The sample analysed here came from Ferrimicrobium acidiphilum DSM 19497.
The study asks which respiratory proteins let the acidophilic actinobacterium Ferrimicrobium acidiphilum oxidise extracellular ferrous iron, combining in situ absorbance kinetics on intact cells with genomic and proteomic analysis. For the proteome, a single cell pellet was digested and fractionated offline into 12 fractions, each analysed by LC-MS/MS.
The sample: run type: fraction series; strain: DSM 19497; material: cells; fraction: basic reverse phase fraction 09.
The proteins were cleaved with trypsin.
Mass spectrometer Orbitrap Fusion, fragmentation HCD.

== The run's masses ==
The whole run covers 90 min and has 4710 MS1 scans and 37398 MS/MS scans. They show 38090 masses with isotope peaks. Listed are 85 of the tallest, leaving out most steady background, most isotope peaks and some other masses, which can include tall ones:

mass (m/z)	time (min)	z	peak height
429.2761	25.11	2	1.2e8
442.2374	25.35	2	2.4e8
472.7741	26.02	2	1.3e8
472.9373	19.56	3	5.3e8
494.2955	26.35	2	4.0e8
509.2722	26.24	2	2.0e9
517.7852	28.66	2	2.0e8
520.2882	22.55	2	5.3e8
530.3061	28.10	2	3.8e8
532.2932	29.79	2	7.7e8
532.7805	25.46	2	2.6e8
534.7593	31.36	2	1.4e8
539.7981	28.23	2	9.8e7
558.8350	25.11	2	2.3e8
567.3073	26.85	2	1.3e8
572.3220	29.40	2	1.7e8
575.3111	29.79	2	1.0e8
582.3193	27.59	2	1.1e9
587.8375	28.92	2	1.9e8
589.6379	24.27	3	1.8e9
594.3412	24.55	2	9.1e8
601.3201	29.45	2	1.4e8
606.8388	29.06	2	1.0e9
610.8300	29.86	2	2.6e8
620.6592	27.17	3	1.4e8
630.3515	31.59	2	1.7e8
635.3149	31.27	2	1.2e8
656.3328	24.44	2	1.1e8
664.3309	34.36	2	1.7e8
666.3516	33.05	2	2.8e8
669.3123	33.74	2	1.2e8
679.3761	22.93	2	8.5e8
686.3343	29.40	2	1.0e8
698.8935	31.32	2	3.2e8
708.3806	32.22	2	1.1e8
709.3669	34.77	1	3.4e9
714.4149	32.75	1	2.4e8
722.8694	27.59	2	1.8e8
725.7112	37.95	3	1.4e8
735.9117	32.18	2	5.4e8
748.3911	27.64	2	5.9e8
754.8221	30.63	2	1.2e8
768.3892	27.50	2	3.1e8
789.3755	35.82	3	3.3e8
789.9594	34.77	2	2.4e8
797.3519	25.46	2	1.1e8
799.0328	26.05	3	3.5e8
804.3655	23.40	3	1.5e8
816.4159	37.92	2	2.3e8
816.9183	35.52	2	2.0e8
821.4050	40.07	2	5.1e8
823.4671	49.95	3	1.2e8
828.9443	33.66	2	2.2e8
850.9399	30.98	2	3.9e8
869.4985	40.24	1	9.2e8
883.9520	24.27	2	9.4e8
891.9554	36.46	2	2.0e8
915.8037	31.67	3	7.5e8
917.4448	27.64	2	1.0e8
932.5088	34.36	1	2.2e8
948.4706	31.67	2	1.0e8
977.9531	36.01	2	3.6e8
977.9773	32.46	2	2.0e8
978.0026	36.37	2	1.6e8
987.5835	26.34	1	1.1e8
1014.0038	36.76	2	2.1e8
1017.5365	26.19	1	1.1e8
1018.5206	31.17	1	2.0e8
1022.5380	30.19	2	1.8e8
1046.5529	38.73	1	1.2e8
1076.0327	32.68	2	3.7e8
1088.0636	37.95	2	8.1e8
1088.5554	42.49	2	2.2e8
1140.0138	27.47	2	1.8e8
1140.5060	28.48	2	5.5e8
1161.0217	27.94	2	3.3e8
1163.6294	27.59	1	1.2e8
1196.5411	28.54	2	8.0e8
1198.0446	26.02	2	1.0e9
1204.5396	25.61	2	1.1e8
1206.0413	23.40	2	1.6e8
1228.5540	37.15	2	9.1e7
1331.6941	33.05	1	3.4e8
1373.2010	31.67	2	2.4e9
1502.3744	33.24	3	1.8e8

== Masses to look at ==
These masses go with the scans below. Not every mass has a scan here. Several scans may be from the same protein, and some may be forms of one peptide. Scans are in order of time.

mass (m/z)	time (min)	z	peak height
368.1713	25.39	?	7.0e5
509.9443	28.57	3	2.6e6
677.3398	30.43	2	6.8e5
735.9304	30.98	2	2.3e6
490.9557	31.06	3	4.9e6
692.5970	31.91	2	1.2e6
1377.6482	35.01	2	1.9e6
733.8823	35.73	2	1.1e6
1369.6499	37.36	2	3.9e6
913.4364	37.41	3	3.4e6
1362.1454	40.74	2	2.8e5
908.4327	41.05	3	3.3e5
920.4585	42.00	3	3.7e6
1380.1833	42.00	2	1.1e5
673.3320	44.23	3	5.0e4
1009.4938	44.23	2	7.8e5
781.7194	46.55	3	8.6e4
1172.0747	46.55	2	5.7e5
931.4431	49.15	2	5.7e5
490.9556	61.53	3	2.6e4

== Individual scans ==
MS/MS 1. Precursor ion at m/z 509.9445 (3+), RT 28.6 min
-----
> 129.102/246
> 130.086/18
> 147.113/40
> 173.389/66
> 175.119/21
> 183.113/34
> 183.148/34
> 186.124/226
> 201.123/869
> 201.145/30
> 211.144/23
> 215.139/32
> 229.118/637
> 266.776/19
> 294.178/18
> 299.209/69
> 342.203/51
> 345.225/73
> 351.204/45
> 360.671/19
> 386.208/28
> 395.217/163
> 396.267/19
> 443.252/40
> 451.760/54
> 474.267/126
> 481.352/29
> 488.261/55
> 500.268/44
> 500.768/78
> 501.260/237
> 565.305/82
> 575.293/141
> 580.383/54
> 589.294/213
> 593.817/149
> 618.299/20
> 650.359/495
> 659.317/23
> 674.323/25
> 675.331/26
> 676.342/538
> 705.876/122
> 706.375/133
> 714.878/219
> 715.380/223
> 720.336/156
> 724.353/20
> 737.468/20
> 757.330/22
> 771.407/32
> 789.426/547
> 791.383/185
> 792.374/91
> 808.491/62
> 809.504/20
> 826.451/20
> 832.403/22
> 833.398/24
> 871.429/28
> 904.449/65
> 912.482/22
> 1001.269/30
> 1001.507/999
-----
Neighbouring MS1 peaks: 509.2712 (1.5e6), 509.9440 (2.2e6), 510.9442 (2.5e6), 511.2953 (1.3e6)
Matches:
* VELGKPIAMDEGLR	confident, 99%
Source protein: Elongation factor Tu (tuf, A0A0D8FWX0)
Annotation: 175.119 [y1]; 183.148 [internal PI-CO]; 186.124 [internal GK]; 201.123 [a2]; 211.144 [internal PI]; 229.118 [b2]; 299.209 [internal LGK]; 342.203 [b3]; 345.225 [y3]; 360.671 [y6++]; 474.267 [y4]; 501.260 [y9++]; 565.305 [y10++]; 589.294 [y5]; 593.817 [y11++]; 650.359 [y12++]; 705.876 [y13-H2O++]; 706.375 [y13-NH3++]; 714.878 [y13++]; 715.380 [y13++ M+1]; 720.336 [y6]; 808.491 [b8]; 904.449 [y8]; 1001.507 [y9]

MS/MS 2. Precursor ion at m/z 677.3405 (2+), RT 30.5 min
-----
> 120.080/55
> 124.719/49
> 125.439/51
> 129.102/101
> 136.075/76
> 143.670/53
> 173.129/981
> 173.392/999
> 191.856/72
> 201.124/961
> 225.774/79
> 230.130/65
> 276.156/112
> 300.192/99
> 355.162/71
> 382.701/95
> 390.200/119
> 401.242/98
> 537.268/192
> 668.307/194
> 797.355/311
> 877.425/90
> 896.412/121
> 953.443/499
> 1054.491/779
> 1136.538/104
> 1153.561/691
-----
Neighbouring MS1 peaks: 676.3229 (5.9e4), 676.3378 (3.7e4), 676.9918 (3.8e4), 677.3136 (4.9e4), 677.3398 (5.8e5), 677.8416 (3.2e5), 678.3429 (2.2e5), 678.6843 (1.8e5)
Matches:
* TVVTGVEMFNKE	confident, 99%
Source protein: Elongation factor Tu (tuf, A0A0D8FWX0)
Annotation: 120.080 [F immonium]; 173.129 [a2]; 201.124 [b2]; 276.156 [y2]; 300.192 [b3]; 390.200 [y3]; 401.242 [b4]; 537.268 [y4]; 668.307 [y5]; 797.355 [y6]; 953.443 [y8]; 1054.491 [y9]; 1136.538 [y10-NH3]; 1153.561 [y10]

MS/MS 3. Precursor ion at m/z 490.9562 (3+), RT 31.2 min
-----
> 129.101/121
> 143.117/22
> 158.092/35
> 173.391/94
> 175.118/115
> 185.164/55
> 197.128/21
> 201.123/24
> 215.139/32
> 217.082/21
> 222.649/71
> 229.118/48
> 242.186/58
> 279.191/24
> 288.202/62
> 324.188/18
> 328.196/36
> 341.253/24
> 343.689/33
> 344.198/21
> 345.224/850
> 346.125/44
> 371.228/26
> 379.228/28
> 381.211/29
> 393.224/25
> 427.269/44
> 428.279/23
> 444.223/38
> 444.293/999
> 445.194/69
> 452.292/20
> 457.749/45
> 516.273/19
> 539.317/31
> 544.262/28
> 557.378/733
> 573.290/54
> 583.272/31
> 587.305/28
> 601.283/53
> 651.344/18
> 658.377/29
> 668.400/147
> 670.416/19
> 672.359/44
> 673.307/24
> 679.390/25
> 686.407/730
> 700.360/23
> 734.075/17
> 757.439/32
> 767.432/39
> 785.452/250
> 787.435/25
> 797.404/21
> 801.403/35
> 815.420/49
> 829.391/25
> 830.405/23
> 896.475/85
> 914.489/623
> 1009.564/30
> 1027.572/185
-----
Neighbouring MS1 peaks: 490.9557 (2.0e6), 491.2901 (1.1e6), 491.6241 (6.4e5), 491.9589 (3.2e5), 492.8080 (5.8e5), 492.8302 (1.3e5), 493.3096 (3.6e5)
Matches:
* IKVSEEVEIVGLR	confident, 99%
Source protein: Elongation factor Tu (tuf, A0A0D8FWX0)
Annotation: 158.092 [y1-NH3]; 175.118 [y1]; 201.123 [internal EV-CO]; 217.082 [internal SE]; 222.649 [y4++]; 229.118 [internal EV]; 242.186 [b2]; 279.191 [y5++]; 288.202 [y2]; 328.196 [y3-NH3]; 341.253 [b3]; 343.689 [b6++]; 345.224 [y3]; 346.125 [internal SEE]; 393.224 [b7++]; 427.269 [y4-NH3]; 428.279 [b4]; 444.293 [y4]; 445.194 [internal VSEE]; 457.749 [b8++]; 539.317 [b5-H2O]; 557.378 [y5]; 668.400 [y6-H2O]; 679.390 [y12++]; 686.407 [y6]; 757.439 [a7]; 767.432 [b7-H2O]; 785.452 [b7]; 896.475 [b8-H2O]; 914.489 [b8]; 1009.564 [b9-H2O]; 1027.572 [b9]

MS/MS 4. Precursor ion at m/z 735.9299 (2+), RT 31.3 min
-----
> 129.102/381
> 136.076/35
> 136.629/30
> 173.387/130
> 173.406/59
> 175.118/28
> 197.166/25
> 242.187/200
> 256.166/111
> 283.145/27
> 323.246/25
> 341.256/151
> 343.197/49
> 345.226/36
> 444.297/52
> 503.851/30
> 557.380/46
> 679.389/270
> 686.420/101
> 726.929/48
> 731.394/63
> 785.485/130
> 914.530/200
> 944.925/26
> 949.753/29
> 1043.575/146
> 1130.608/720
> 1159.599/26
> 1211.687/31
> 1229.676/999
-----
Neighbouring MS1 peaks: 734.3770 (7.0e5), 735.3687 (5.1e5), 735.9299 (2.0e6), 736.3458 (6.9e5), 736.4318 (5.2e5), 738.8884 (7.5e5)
The same neutral mass as scan 3, at another charge and at about the same time. The peaks in common include scan 3's b2, b3, y1, y3, y4, y5, y6 and y12++.
Matches:
* IKVSEEVEIVGLR	confident, 99%
Source protein: Elongation factor Tu (tuf, A0A0D8FWX0)
Annotation: 175.118 [y1]; 242.187 [b2]; 323.246 [b3-H2O]; 341.256 [b3]; 345.226 [y3]; 444.297 [y4]; 557.380 [y5]; 679.389 [y12++]; 686.420 [y6]; 726.929 [precursor-H2O++]; 785.485 [y7]; 914.530 [y8]; 1043.575 [y9]; 1130.608 [y10]; 1229.676 [y11]

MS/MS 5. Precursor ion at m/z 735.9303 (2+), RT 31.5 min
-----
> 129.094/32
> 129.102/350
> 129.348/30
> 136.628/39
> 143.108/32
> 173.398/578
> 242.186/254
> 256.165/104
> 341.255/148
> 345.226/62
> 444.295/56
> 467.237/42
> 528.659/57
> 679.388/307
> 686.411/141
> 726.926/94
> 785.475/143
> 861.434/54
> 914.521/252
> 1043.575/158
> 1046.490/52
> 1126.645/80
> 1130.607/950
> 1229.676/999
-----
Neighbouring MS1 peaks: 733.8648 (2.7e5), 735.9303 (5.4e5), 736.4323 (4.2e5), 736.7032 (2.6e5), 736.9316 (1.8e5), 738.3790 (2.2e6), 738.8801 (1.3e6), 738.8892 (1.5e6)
The same neutral mass as scan 3, at another charge and at about the same time. The peaks in common include that scan's b2, b3, y3, y4 and y12++.
Matches:
* IKVSEEVEIVGLR	confident, 99%
Source protein: Elongation factor Tu (tuf, A0A0D8FWX0)
Annotation: 242.186 [b2]; 341.255 [b3]; 345.226 [y3]; 444.295 [y4]; 679.388 [y12++]; 726.926 [precursor-H2O++]; 914.521 [y8]; 1043.575 [y9]; 1126.645 [b10]; 1130.607 [y10]; 1229.676 [y11]

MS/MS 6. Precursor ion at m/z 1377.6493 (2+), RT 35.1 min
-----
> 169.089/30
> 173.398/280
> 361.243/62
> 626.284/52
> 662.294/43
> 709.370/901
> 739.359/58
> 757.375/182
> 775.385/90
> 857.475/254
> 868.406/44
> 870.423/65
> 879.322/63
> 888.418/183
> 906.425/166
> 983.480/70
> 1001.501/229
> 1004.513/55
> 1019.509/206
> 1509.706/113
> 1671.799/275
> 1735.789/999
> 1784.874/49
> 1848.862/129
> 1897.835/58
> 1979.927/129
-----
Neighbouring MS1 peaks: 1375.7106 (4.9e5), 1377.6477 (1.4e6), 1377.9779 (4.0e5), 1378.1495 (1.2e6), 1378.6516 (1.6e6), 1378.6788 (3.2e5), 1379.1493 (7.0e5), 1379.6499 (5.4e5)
Matches:
* TTDVTGSIMLPEGTEM(ox)AM(ox)PGDNITIK	fairly confident, 90%
Source protein: Elongation factor Tu (tuf, A0A0D8FWX0)
Annotation: 361.243 [y3]; 662.294 [b7]; 757.375 [b8-H2O]; 775.385 [b8]; 857.475 [y8]; 868.406 [y16++]; 888.418 [b9-H2O]; 906.425 [b9]; 1001.501 [b10-H2O]; 1004.513 [y9]; 1019.509 [b10]; 1509.706 [y14]; 1671.799 [y16-CH4SO]; 1735.789 [y16]; 1784.874 [y17-CH4SO]; 1848.862 [y17]; 1897.835 [b18]; 1979.927 [y18]

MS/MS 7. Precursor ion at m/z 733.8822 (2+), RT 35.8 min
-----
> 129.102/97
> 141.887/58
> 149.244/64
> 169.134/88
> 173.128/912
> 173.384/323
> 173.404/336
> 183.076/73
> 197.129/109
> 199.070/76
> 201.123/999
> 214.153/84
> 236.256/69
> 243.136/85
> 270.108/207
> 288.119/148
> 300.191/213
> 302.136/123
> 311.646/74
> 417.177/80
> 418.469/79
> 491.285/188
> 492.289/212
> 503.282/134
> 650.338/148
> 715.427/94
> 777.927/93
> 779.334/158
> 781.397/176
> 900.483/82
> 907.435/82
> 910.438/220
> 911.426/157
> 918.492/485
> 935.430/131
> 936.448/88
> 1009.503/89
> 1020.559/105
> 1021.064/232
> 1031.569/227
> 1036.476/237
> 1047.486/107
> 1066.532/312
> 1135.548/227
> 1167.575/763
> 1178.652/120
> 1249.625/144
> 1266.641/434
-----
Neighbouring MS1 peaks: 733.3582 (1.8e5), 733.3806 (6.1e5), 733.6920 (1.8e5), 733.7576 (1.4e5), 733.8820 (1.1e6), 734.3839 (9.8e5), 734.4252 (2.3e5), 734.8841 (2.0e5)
Relative to scan 2, this peptide measures about 113.08 Da heavier. Shared peaks include scan 2's b2 and b3. Moved by the same mass: scan 2's y3 to 503.282 (y4 here), y5 to 781.397 (y6 here), y6 to 910.438 (y7 here), y8 to 1066.532 (y9 here), y9 to 1167.575 (y10 here).
Matches:
* TVVTGVEMFNKEL	confident, 99%
Source protein: Elongation factor Tu (tuf, A0A0D8FWX0)
Annotation: 173.128 [a2]; 201.123 [b2]; 243.136 [y2-H2O]; 300.191 [b3]; 503.282 [y4]; 781.397 [y6]; 910.438 [y7]; 1009.503 [y8]; 1066.532 [y9]; 1167.575 [y10]; 1249.625 [y11-NH3]; 1266.641 [y11]

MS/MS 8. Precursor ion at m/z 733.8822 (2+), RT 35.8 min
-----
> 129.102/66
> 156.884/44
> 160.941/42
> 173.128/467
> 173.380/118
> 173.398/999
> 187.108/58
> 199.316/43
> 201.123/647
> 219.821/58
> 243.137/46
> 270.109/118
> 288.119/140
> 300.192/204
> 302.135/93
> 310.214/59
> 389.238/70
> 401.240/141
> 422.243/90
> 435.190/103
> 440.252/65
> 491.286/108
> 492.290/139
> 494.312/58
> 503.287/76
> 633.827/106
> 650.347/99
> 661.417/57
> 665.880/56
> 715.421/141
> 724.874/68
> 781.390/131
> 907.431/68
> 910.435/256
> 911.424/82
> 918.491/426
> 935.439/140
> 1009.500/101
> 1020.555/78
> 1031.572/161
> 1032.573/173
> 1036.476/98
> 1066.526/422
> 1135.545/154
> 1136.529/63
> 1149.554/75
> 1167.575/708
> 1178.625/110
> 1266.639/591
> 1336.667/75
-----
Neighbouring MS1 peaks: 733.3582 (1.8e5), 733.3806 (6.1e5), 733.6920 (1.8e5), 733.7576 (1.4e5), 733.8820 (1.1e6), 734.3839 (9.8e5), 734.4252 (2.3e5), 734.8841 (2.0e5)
The same precursor as scan 7 and at about the same time. Shared peaks include that scan's b3, y4, y6, y7, y8, y9, y10 and y11.
Matches:
* TVVTGVEMFNKEL	confident, 99%
Source protein: Elongation factor Tu (tuf, A0A0D8FWX0)
Annotation: 173.128 [a2]; 201.123 [b2]; 243.137 [y2-H2O]; 300.192 [b3]; 389.238 [y3]; 401.240 [b4]; 440.252 [b5-H2O]; 503.287 [y4]; 633.827 [y11++]; 650.347 [y5]; 724.874 [precursor-H2O++]; 781.390 [y6]; 910.435 [y7]; 1009.500 [y8]; 1066.526 [y9]; 1149.554 [y10-H2O]; 1167.575 [y10]; 1266.639 [y11]

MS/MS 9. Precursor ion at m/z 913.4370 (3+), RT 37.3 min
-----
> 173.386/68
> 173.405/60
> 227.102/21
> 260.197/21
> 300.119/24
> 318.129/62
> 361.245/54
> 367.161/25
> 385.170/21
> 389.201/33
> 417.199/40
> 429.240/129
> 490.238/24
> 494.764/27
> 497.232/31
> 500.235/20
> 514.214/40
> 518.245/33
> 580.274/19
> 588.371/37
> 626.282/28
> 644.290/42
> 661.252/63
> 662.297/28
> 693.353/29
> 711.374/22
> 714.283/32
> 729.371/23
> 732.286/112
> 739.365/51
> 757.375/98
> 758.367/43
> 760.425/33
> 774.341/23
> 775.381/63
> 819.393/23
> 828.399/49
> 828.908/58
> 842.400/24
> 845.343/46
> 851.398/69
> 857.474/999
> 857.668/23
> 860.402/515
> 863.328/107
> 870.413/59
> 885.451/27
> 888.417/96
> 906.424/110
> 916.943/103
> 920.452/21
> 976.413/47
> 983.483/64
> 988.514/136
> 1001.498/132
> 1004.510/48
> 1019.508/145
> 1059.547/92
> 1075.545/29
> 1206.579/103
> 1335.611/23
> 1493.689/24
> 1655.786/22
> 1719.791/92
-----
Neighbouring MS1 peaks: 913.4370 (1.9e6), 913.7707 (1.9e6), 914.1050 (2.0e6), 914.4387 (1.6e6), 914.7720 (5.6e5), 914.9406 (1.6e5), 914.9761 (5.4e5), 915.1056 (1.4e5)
Compared with scan 6, the neutral mass is about 15.99 Da lighter. The peaks in common include scan 6's b7, b8, b9, b10, y3 and y8. Moved by the same mass, divided by the ion's charge: scan 6's y9 to 988.514, y14 to 1493.689, y16 to 1719.791, y16++ to 860.402.
Matches:
* TTDVTGSIMLPEGTEM(ox)AMPGDNITIK	fairly confident, 95%
* TTDVTGSIMLPEGTEMAM(ox)PGDNITIK	doubtful, 5%
The site of the modification is ambiguous.
Source protein: Elongation factor Tu (tuf, A0A0D8FWX0)
Annotation under the best match: 227.102 [internal PE]; 260.197 [y2]; 300.119 [b3-H2O]; 318.129 [b3]; 361.245 [y3]; 385.170 [internal PEGT]; 389.201 [a4]; 417.199 [b4]; 429.240 [y8++]; 494.764 [y9++]; 497.232 [internal PGDNI]; 500.235 [b5-H2O]; 514.214 [internal PEGTE]; 518.245 [b5]; 588.371 [y5]; 644.290 [b7-H2O]; 661.252 [internal PEGTEM(ox)]; 662.297 [b7]; 757.375 [b8-H2O]; 760.425 [y7]; 775.381 [b8]; 828.399 [y16-CH4SO++]; 828.908 [y16-CH4SO++ M+1]; 851.398 [y16-H2O++]; 857.474 [y8]; 860.402 [y16++]; 888.417 [b9-H2O]; 906.424 [b9]; 916.943 [y17++]; 988.514 [y9]; 1001.498 [b10-H2O]; 1019.508 [b10]; 1059.547 [y10]; 1206.579 [y11]; 1493.689 [y14]; 1655.786 [y16-CH4SO]; 1719.791 [y16]

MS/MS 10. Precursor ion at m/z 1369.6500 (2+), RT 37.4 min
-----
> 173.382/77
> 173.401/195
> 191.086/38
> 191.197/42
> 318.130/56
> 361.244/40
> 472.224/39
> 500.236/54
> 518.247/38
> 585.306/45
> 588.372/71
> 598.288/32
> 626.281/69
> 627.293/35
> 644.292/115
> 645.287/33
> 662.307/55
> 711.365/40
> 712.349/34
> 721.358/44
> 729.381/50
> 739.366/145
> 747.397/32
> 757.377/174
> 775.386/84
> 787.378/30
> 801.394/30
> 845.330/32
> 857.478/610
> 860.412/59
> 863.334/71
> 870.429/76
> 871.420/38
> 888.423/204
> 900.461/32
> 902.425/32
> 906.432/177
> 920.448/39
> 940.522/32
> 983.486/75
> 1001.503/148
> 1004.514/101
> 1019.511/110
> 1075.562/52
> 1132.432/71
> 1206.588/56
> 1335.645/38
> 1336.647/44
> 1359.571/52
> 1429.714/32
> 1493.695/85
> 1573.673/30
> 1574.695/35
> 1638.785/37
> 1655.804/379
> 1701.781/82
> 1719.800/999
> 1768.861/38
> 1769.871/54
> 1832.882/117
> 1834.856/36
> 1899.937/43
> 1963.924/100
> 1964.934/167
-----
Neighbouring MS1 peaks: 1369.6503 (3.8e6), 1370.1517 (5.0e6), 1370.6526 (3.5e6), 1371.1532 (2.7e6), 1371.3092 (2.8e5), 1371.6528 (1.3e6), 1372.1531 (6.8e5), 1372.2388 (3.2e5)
Same neutral mass as scan 9, at another charge and at about the same time. A modification may sit on another residue here, which would move the fragments between the two sites. Recurring here: that scan's b10, y3, y5, y8, y11, y14, y16 and y16++.
Matches:
* TTDVTGSIMLPEGTEMAM(ox)PGDNITIK	confident, 99%
Source protein: Elongation factor Tu (tuf, A0A0D8FWX0)
Annotation: 318.130 [b3]; 361.244 [y3]; 500.236 [b5-H2O]; 518.247 [b5]; 588.372 [y5]; 598.288 [internal PGDNIT]; 644.292 [b7-H2O]; 662.307 [b7]; 757.377 [b8-H2O]; 775.386 [b8]; 857.478 [y8]; 860.412 [y16++]; 888.423 [b9-H2O]; 906.432 [b9]; 1001.503 [b10-H2O]; 1004.514 [y9]; 1019.511 [b10]; 1075.562 [y10]; 1206.588 [y11]; 1335.645 [y12]; 1336.647 [y12 M+1]; 1429.714 [y14-CH4SO]; 1493.695 [y14]; 1655.804 [y16-CH4SO]; 1701.781 [y16-H2O]; 1719.800 [y16]; 1832.882 [y17]; 1899.937 [y18-CH4SO]; 1963.924 [y18]; 1964.934 [y18 M+1]

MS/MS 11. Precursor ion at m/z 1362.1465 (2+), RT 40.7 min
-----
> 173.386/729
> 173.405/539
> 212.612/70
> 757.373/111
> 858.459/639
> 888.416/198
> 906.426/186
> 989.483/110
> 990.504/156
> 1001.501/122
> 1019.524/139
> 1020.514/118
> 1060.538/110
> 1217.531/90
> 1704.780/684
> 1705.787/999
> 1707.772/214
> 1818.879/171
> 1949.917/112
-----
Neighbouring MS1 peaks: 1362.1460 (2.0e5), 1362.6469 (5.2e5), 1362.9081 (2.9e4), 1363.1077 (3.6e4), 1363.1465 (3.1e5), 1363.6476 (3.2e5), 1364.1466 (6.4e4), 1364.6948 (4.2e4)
Compared with scan 10, the neutral mass is about 15.01 Da lighter. Shared peaks include that scan's b9 and b10. Moved by the same mass: that scan's y10 to 1060.538, y16 to 1704.780.
Matches:
* TTDVTGSIMLPEGTEMAMPGDN(deam)ITIK	tentative, 50%
Source protein: Elongation factor Tu (tuf, A0A0D8FWX0), if the peptide is right
Annotation: 757.373 [b8-H2O]; 858.459 [y8]; 888.416 [b9-H2O]; 906.426 [b9]; 1001.501 [b10-H2O]; 1019.524 [b10]; 1060.538 [y10]; 1704.780 [y16]; 1705.787 [y16 M+1]

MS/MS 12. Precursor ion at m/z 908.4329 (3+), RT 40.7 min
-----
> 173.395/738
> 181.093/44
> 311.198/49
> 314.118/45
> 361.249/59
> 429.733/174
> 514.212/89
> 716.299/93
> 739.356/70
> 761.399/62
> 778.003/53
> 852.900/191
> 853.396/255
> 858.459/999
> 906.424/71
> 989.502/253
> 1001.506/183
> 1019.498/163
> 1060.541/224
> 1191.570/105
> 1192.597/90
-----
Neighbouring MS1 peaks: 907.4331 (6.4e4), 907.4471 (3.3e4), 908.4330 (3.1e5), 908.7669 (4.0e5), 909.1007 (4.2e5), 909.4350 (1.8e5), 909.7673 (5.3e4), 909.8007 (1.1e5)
Relative to scan 10, this peptide measures about 15.01 Da lighter. Shared peaks include that scan's b9, b10 and y3. Moved by the same mass, divided by the ion's charge: that scan's y9 to 989.502, y10 to 1060.541, y11 to 1191.570, y16++ to 852.900.
Matches:
* TTDVTGSIMLPEGTEMAMPGDN(deam)ITIK	leaning, 80%
Source protein: Elongation factor Tu (tuf, A0A0D8FWX0), if the peptide is right
Annotation: 361.249 [y3]; 429.733 [y8++]; 514.212 [internal PEGTE]; 761.399 [y7]; 852.900 [y16++]; 853.396 [y16++ M+1]; 858.459 [y8]; 906.424 [b9]; 989.502 [y9]; 1001.506 [b10-H2O]; 1019.498 [b10]; 1060.541 [y10]; 1191.570 [y11]

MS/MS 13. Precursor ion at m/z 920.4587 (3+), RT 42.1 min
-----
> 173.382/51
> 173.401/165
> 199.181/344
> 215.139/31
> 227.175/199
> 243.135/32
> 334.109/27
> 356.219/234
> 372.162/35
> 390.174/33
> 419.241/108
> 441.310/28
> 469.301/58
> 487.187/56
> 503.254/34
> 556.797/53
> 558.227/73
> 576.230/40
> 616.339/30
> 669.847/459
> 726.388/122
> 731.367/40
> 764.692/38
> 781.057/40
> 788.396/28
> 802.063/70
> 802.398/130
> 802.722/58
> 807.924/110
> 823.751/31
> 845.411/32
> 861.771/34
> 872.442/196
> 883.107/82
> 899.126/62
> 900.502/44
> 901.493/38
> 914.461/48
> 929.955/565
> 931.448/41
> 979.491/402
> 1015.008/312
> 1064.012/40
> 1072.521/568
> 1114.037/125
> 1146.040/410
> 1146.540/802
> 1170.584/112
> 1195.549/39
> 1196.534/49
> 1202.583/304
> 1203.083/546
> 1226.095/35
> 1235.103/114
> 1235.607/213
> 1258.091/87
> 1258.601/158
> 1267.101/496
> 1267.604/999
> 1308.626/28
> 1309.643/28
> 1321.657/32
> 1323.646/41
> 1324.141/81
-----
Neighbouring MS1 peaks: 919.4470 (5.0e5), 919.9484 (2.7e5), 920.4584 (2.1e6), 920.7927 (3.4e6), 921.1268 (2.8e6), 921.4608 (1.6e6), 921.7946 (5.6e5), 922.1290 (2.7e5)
Matches:
* IIELM(ox)DAVDEYIPEPDRPLDRPF	confident, 99%
Source protein: Elongation factor Tu (tuf, A0A0D8FWX0)
Annotation: 199.181 [a2]; 215.139 [internal IE-CO]; 227.175 [b2]; 243.135 [internal IE]; 334.109 [internal M(ox)DA]; 356.219 [b3]; 372.162 [internal ELM(ox)-H2O]; 390.174 [internal ELM(ox)]; 419.241 [y3]; 441.310 [a4]; 469.301 [b4]; 503.254 [internal IELM(ox)]; 556.797 [y9++]; 616.339 [b5]; 669.847 [y11++]; 726.388 [y12++]; 731.367 [b6]; 802.398 [b7]; 807.924 [y13++]; 872.442 [y14++]; 899.126 [precursor-CH4SO+++]; 900.502 [y7]; 914.461 [precursor-H2O+++]; 929.955 [y15++]; 979.491 [y16++]; 1015.008 [y17++]; 1064.012 [y18-NH3++]; 1072.521 [y18++]; 1114.037 [y19-CH4SO++]; 1146.040 [y19++]; 1146.540 [y19++ M+1]; 1170.584 [y20-CH4SO++]; 1202.583 [y20++]; 1203.083 [y20++ M+1]; 1235.103 [y21-CH4SO++]; 1235.607 [y21-CH4SO++ M+1]; 1258.091 [y21-H2O++]; 1258.601 [y21-NH3++]; 1267.101 [y21++]; 1267.604 [y21++ M+1]; 1321.657 [y11-NH3]; 1323.646 [y22++]; 1324.141 [y22++ M+1]

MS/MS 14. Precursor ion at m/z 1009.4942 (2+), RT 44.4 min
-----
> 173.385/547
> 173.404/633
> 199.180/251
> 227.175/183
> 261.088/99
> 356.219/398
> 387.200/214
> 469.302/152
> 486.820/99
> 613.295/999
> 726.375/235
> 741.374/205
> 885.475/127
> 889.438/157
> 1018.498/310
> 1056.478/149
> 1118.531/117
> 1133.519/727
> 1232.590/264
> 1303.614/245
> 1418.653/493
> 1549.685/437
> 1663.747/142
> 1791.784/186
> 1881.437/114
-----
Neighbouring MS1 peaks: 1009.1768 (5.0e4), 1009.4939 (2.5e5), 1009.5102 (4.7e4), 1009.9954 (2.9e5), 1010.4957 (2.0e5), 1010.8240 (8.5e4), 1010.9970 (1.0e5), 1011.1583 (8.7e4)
Compared with scan 13, the neutral mass is about 741.38 Da lighter. The peaks in common include that scan's b2, b3 and b4.
Matches:
* IIELMDAVDEYIPEPDR	confident, 99%
Source protein: Elongation factor Tu (tuf, A0A0D8FWX0)
Annotation: 199.180 [a2]; 227.175 [b2]; 356.219 [b3]; 387.200 [y3]; 469.302 [b4]; 613.295 [y5]; 726.375 [y6]; 885.475 [b8]; 889.438 [y7]; 1018.498 [y8]; 1133.519 [y9]; 1232.590 [y10]; 1303.614 [y11]; 1418.653 [y12]; 1549.685 [y13]; 1791.784 [y15]

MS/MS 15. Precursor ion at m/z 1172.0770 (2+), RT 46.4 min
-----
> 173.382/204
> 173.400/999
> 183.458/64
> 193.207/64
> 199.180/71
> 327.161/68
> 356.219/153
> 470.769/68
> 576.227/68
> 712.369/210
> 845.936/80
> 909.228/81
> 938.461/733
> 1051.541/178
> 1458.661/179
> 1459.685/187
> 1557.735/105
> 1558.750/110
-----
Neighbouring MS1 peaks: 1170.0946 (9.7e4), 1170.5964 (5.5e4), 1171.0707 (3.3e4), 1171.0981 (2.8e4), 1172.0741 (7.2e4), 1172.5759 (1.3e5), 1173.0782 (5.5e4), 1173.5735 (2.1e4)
Against scan 14, this peptide measures about 325.17 Da heavier. The peaks in common include that scan's b3. Shifted by that mass: that scan's y3 to 712.369 (y6 here), y5 to 938.461 (y8 here), y6 to 1051.541 (y9 here), y9 to 1458.661 (y12 here), y10 to 1557.735 (y13 here).
Matches:
* IIELMDAVDEYIPEPDRPLD	fairly confident, 90%
Source protein: Elongation factor Tu (tuf, A0A0D8FWX0)
Annotation: 199.180 [a2]; 356.219 [b3]; 712.369 [y6]; 938.461 [y8]; 1051.541 [y9]; 1458.661 [y12]; 1557.735 [y13]; 1558.750 [y13 M+1]

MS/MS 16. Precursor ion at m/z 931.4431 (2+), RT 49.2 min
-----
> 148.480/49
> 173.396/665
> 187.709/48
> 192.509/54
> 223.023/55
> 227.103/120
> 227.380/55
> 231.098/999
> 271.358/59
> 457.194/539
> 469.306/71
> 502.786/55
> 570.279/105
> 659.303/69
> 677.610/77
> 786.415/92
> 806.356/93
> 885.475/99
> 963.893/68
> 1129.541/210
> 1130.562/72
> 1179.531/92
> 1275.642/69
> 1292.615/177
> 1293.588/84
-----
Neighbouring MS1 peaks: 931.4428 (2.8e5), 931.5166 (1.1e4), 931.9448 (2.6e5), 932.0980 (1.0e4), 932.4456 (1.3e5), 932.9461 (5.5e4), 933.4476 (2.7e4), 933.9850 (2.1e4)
Compared with scan 14, this peptide measures about 156.10 Da lighter. Recurring here: scan 14's b4 and b8. Shifted by that mass: scan 14's y3 to 231.098 (y2 here), y5 to 457.194 (y4 here), y6 to 570.279 (y5 here).
Matches:
* IIELMDAVDEYIPEPD	fairly confident, 90%
Source protein: Elongation factor Tu (tuf, A0A0D8FWX0)
Annotation: 227.103 [internal PE]; 231.098 [y2]; 457.194 [y4]; 469.306 [b4]; 570.279 [y5]; 786.415 [b7]; 885.475 [b8]; 1129.541 [b10]; 1292.615 [b11]

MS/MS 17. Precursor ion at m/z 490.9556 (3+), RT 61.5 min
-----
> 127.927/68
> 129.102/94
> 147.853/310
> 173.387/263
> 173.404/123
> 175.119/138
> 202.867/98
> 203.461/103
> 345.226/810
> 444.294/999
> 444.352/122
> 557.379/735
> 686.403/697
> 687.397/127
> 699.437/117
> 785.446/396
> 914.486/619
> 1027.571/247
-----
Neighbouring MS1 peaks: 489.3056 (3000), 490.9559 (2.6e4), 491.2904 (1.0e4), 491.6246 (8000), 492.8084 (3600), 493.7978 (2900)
The same neutral mass as scan 4, in a different charge state, but 30 min later. Recurring here: that scan's y1, y3, y4 and y5.
Matches:
* IKVSEEVEIVGLR	fairly confident, 90%
Source protein: Elongation factor Tu (tuf, A0A0D8FWX0)
Annotation: 175.119 [y1]; 345.226 [y3]; 444.294 [y4]; 557.379 [y5]; 785.446 [b7]; 914.486 [b8]; 1027.571 [b9]

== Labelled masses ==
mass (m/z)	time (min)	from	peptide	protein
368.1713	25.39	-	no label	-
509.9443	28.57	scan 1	VELGKPIAMDEGLR	tuf
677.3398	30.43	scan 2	TVVTGVEMFNKE	tuf
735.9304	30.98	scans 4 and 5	IKVSEEVEIVGLR	tuf
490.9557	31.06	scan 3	IKVSEEVEIVGLR	tuf
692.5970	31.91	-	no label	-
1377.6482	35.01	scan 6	TTDVTGSIMLPEGTEM(ox)AM(ox)PGDNITIK	tuf
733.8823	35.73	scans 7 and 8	TVVTGVEMFNKEL	tuf
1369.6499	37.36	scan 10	TTDVTGSIMLPEGTEMAM(ox)PGDNITIK	tuf
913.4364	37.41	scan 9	TTDVTGSIMLPEGTEM(ox)AMPGDNITIK (site uncertain)	tuf
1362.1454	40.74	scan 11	TTDVTGSIMLPEGTEMAMPGDN(deam)ITIK (uncertain)	tuf, if the peptide is right
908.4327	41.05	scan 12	TTDVTGSIMLPEGTEMAMPGDN(deam)ITIK (uncertain)	tuf, if the peptide is right
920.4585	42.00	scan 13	IIELM(ox)DAVDEYIPEPDRPLDRPF	tuf
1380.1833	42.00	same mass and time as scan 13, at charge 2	IIELM(ox)DAVDEYIPEPDRPLDRPF	tuf
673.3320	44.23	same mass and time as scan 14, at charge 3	IIELMDAVDEYIPEPDR	tuf
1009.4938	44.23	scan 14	IIELMDAVDEYIPEPDR	tuf
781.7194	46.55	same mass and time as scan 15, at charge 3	IIELMDAVDEYIPEPDRPLD	tuf
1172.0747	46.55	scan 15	IIELMDAVDEYIPEPDRPLD	tuf
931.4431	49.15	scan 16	IIELMDAVDEYIPEPD	tuf
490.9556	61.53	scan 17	IKVSEEVEIVGLR	tuf

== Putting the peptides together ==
- Scans 1, 2, 3, 4, 5, 6, 7, 8, 9, 10, 13, 14, 15, 16 and 17: 9 peptides of Elongation factor Tu (tuf, A0A0D8FWX0). These scans cover residues 190-212, 238-250, 255-267 and 336-375 of its 395 residues. Scans 11 and 12 may belong here too.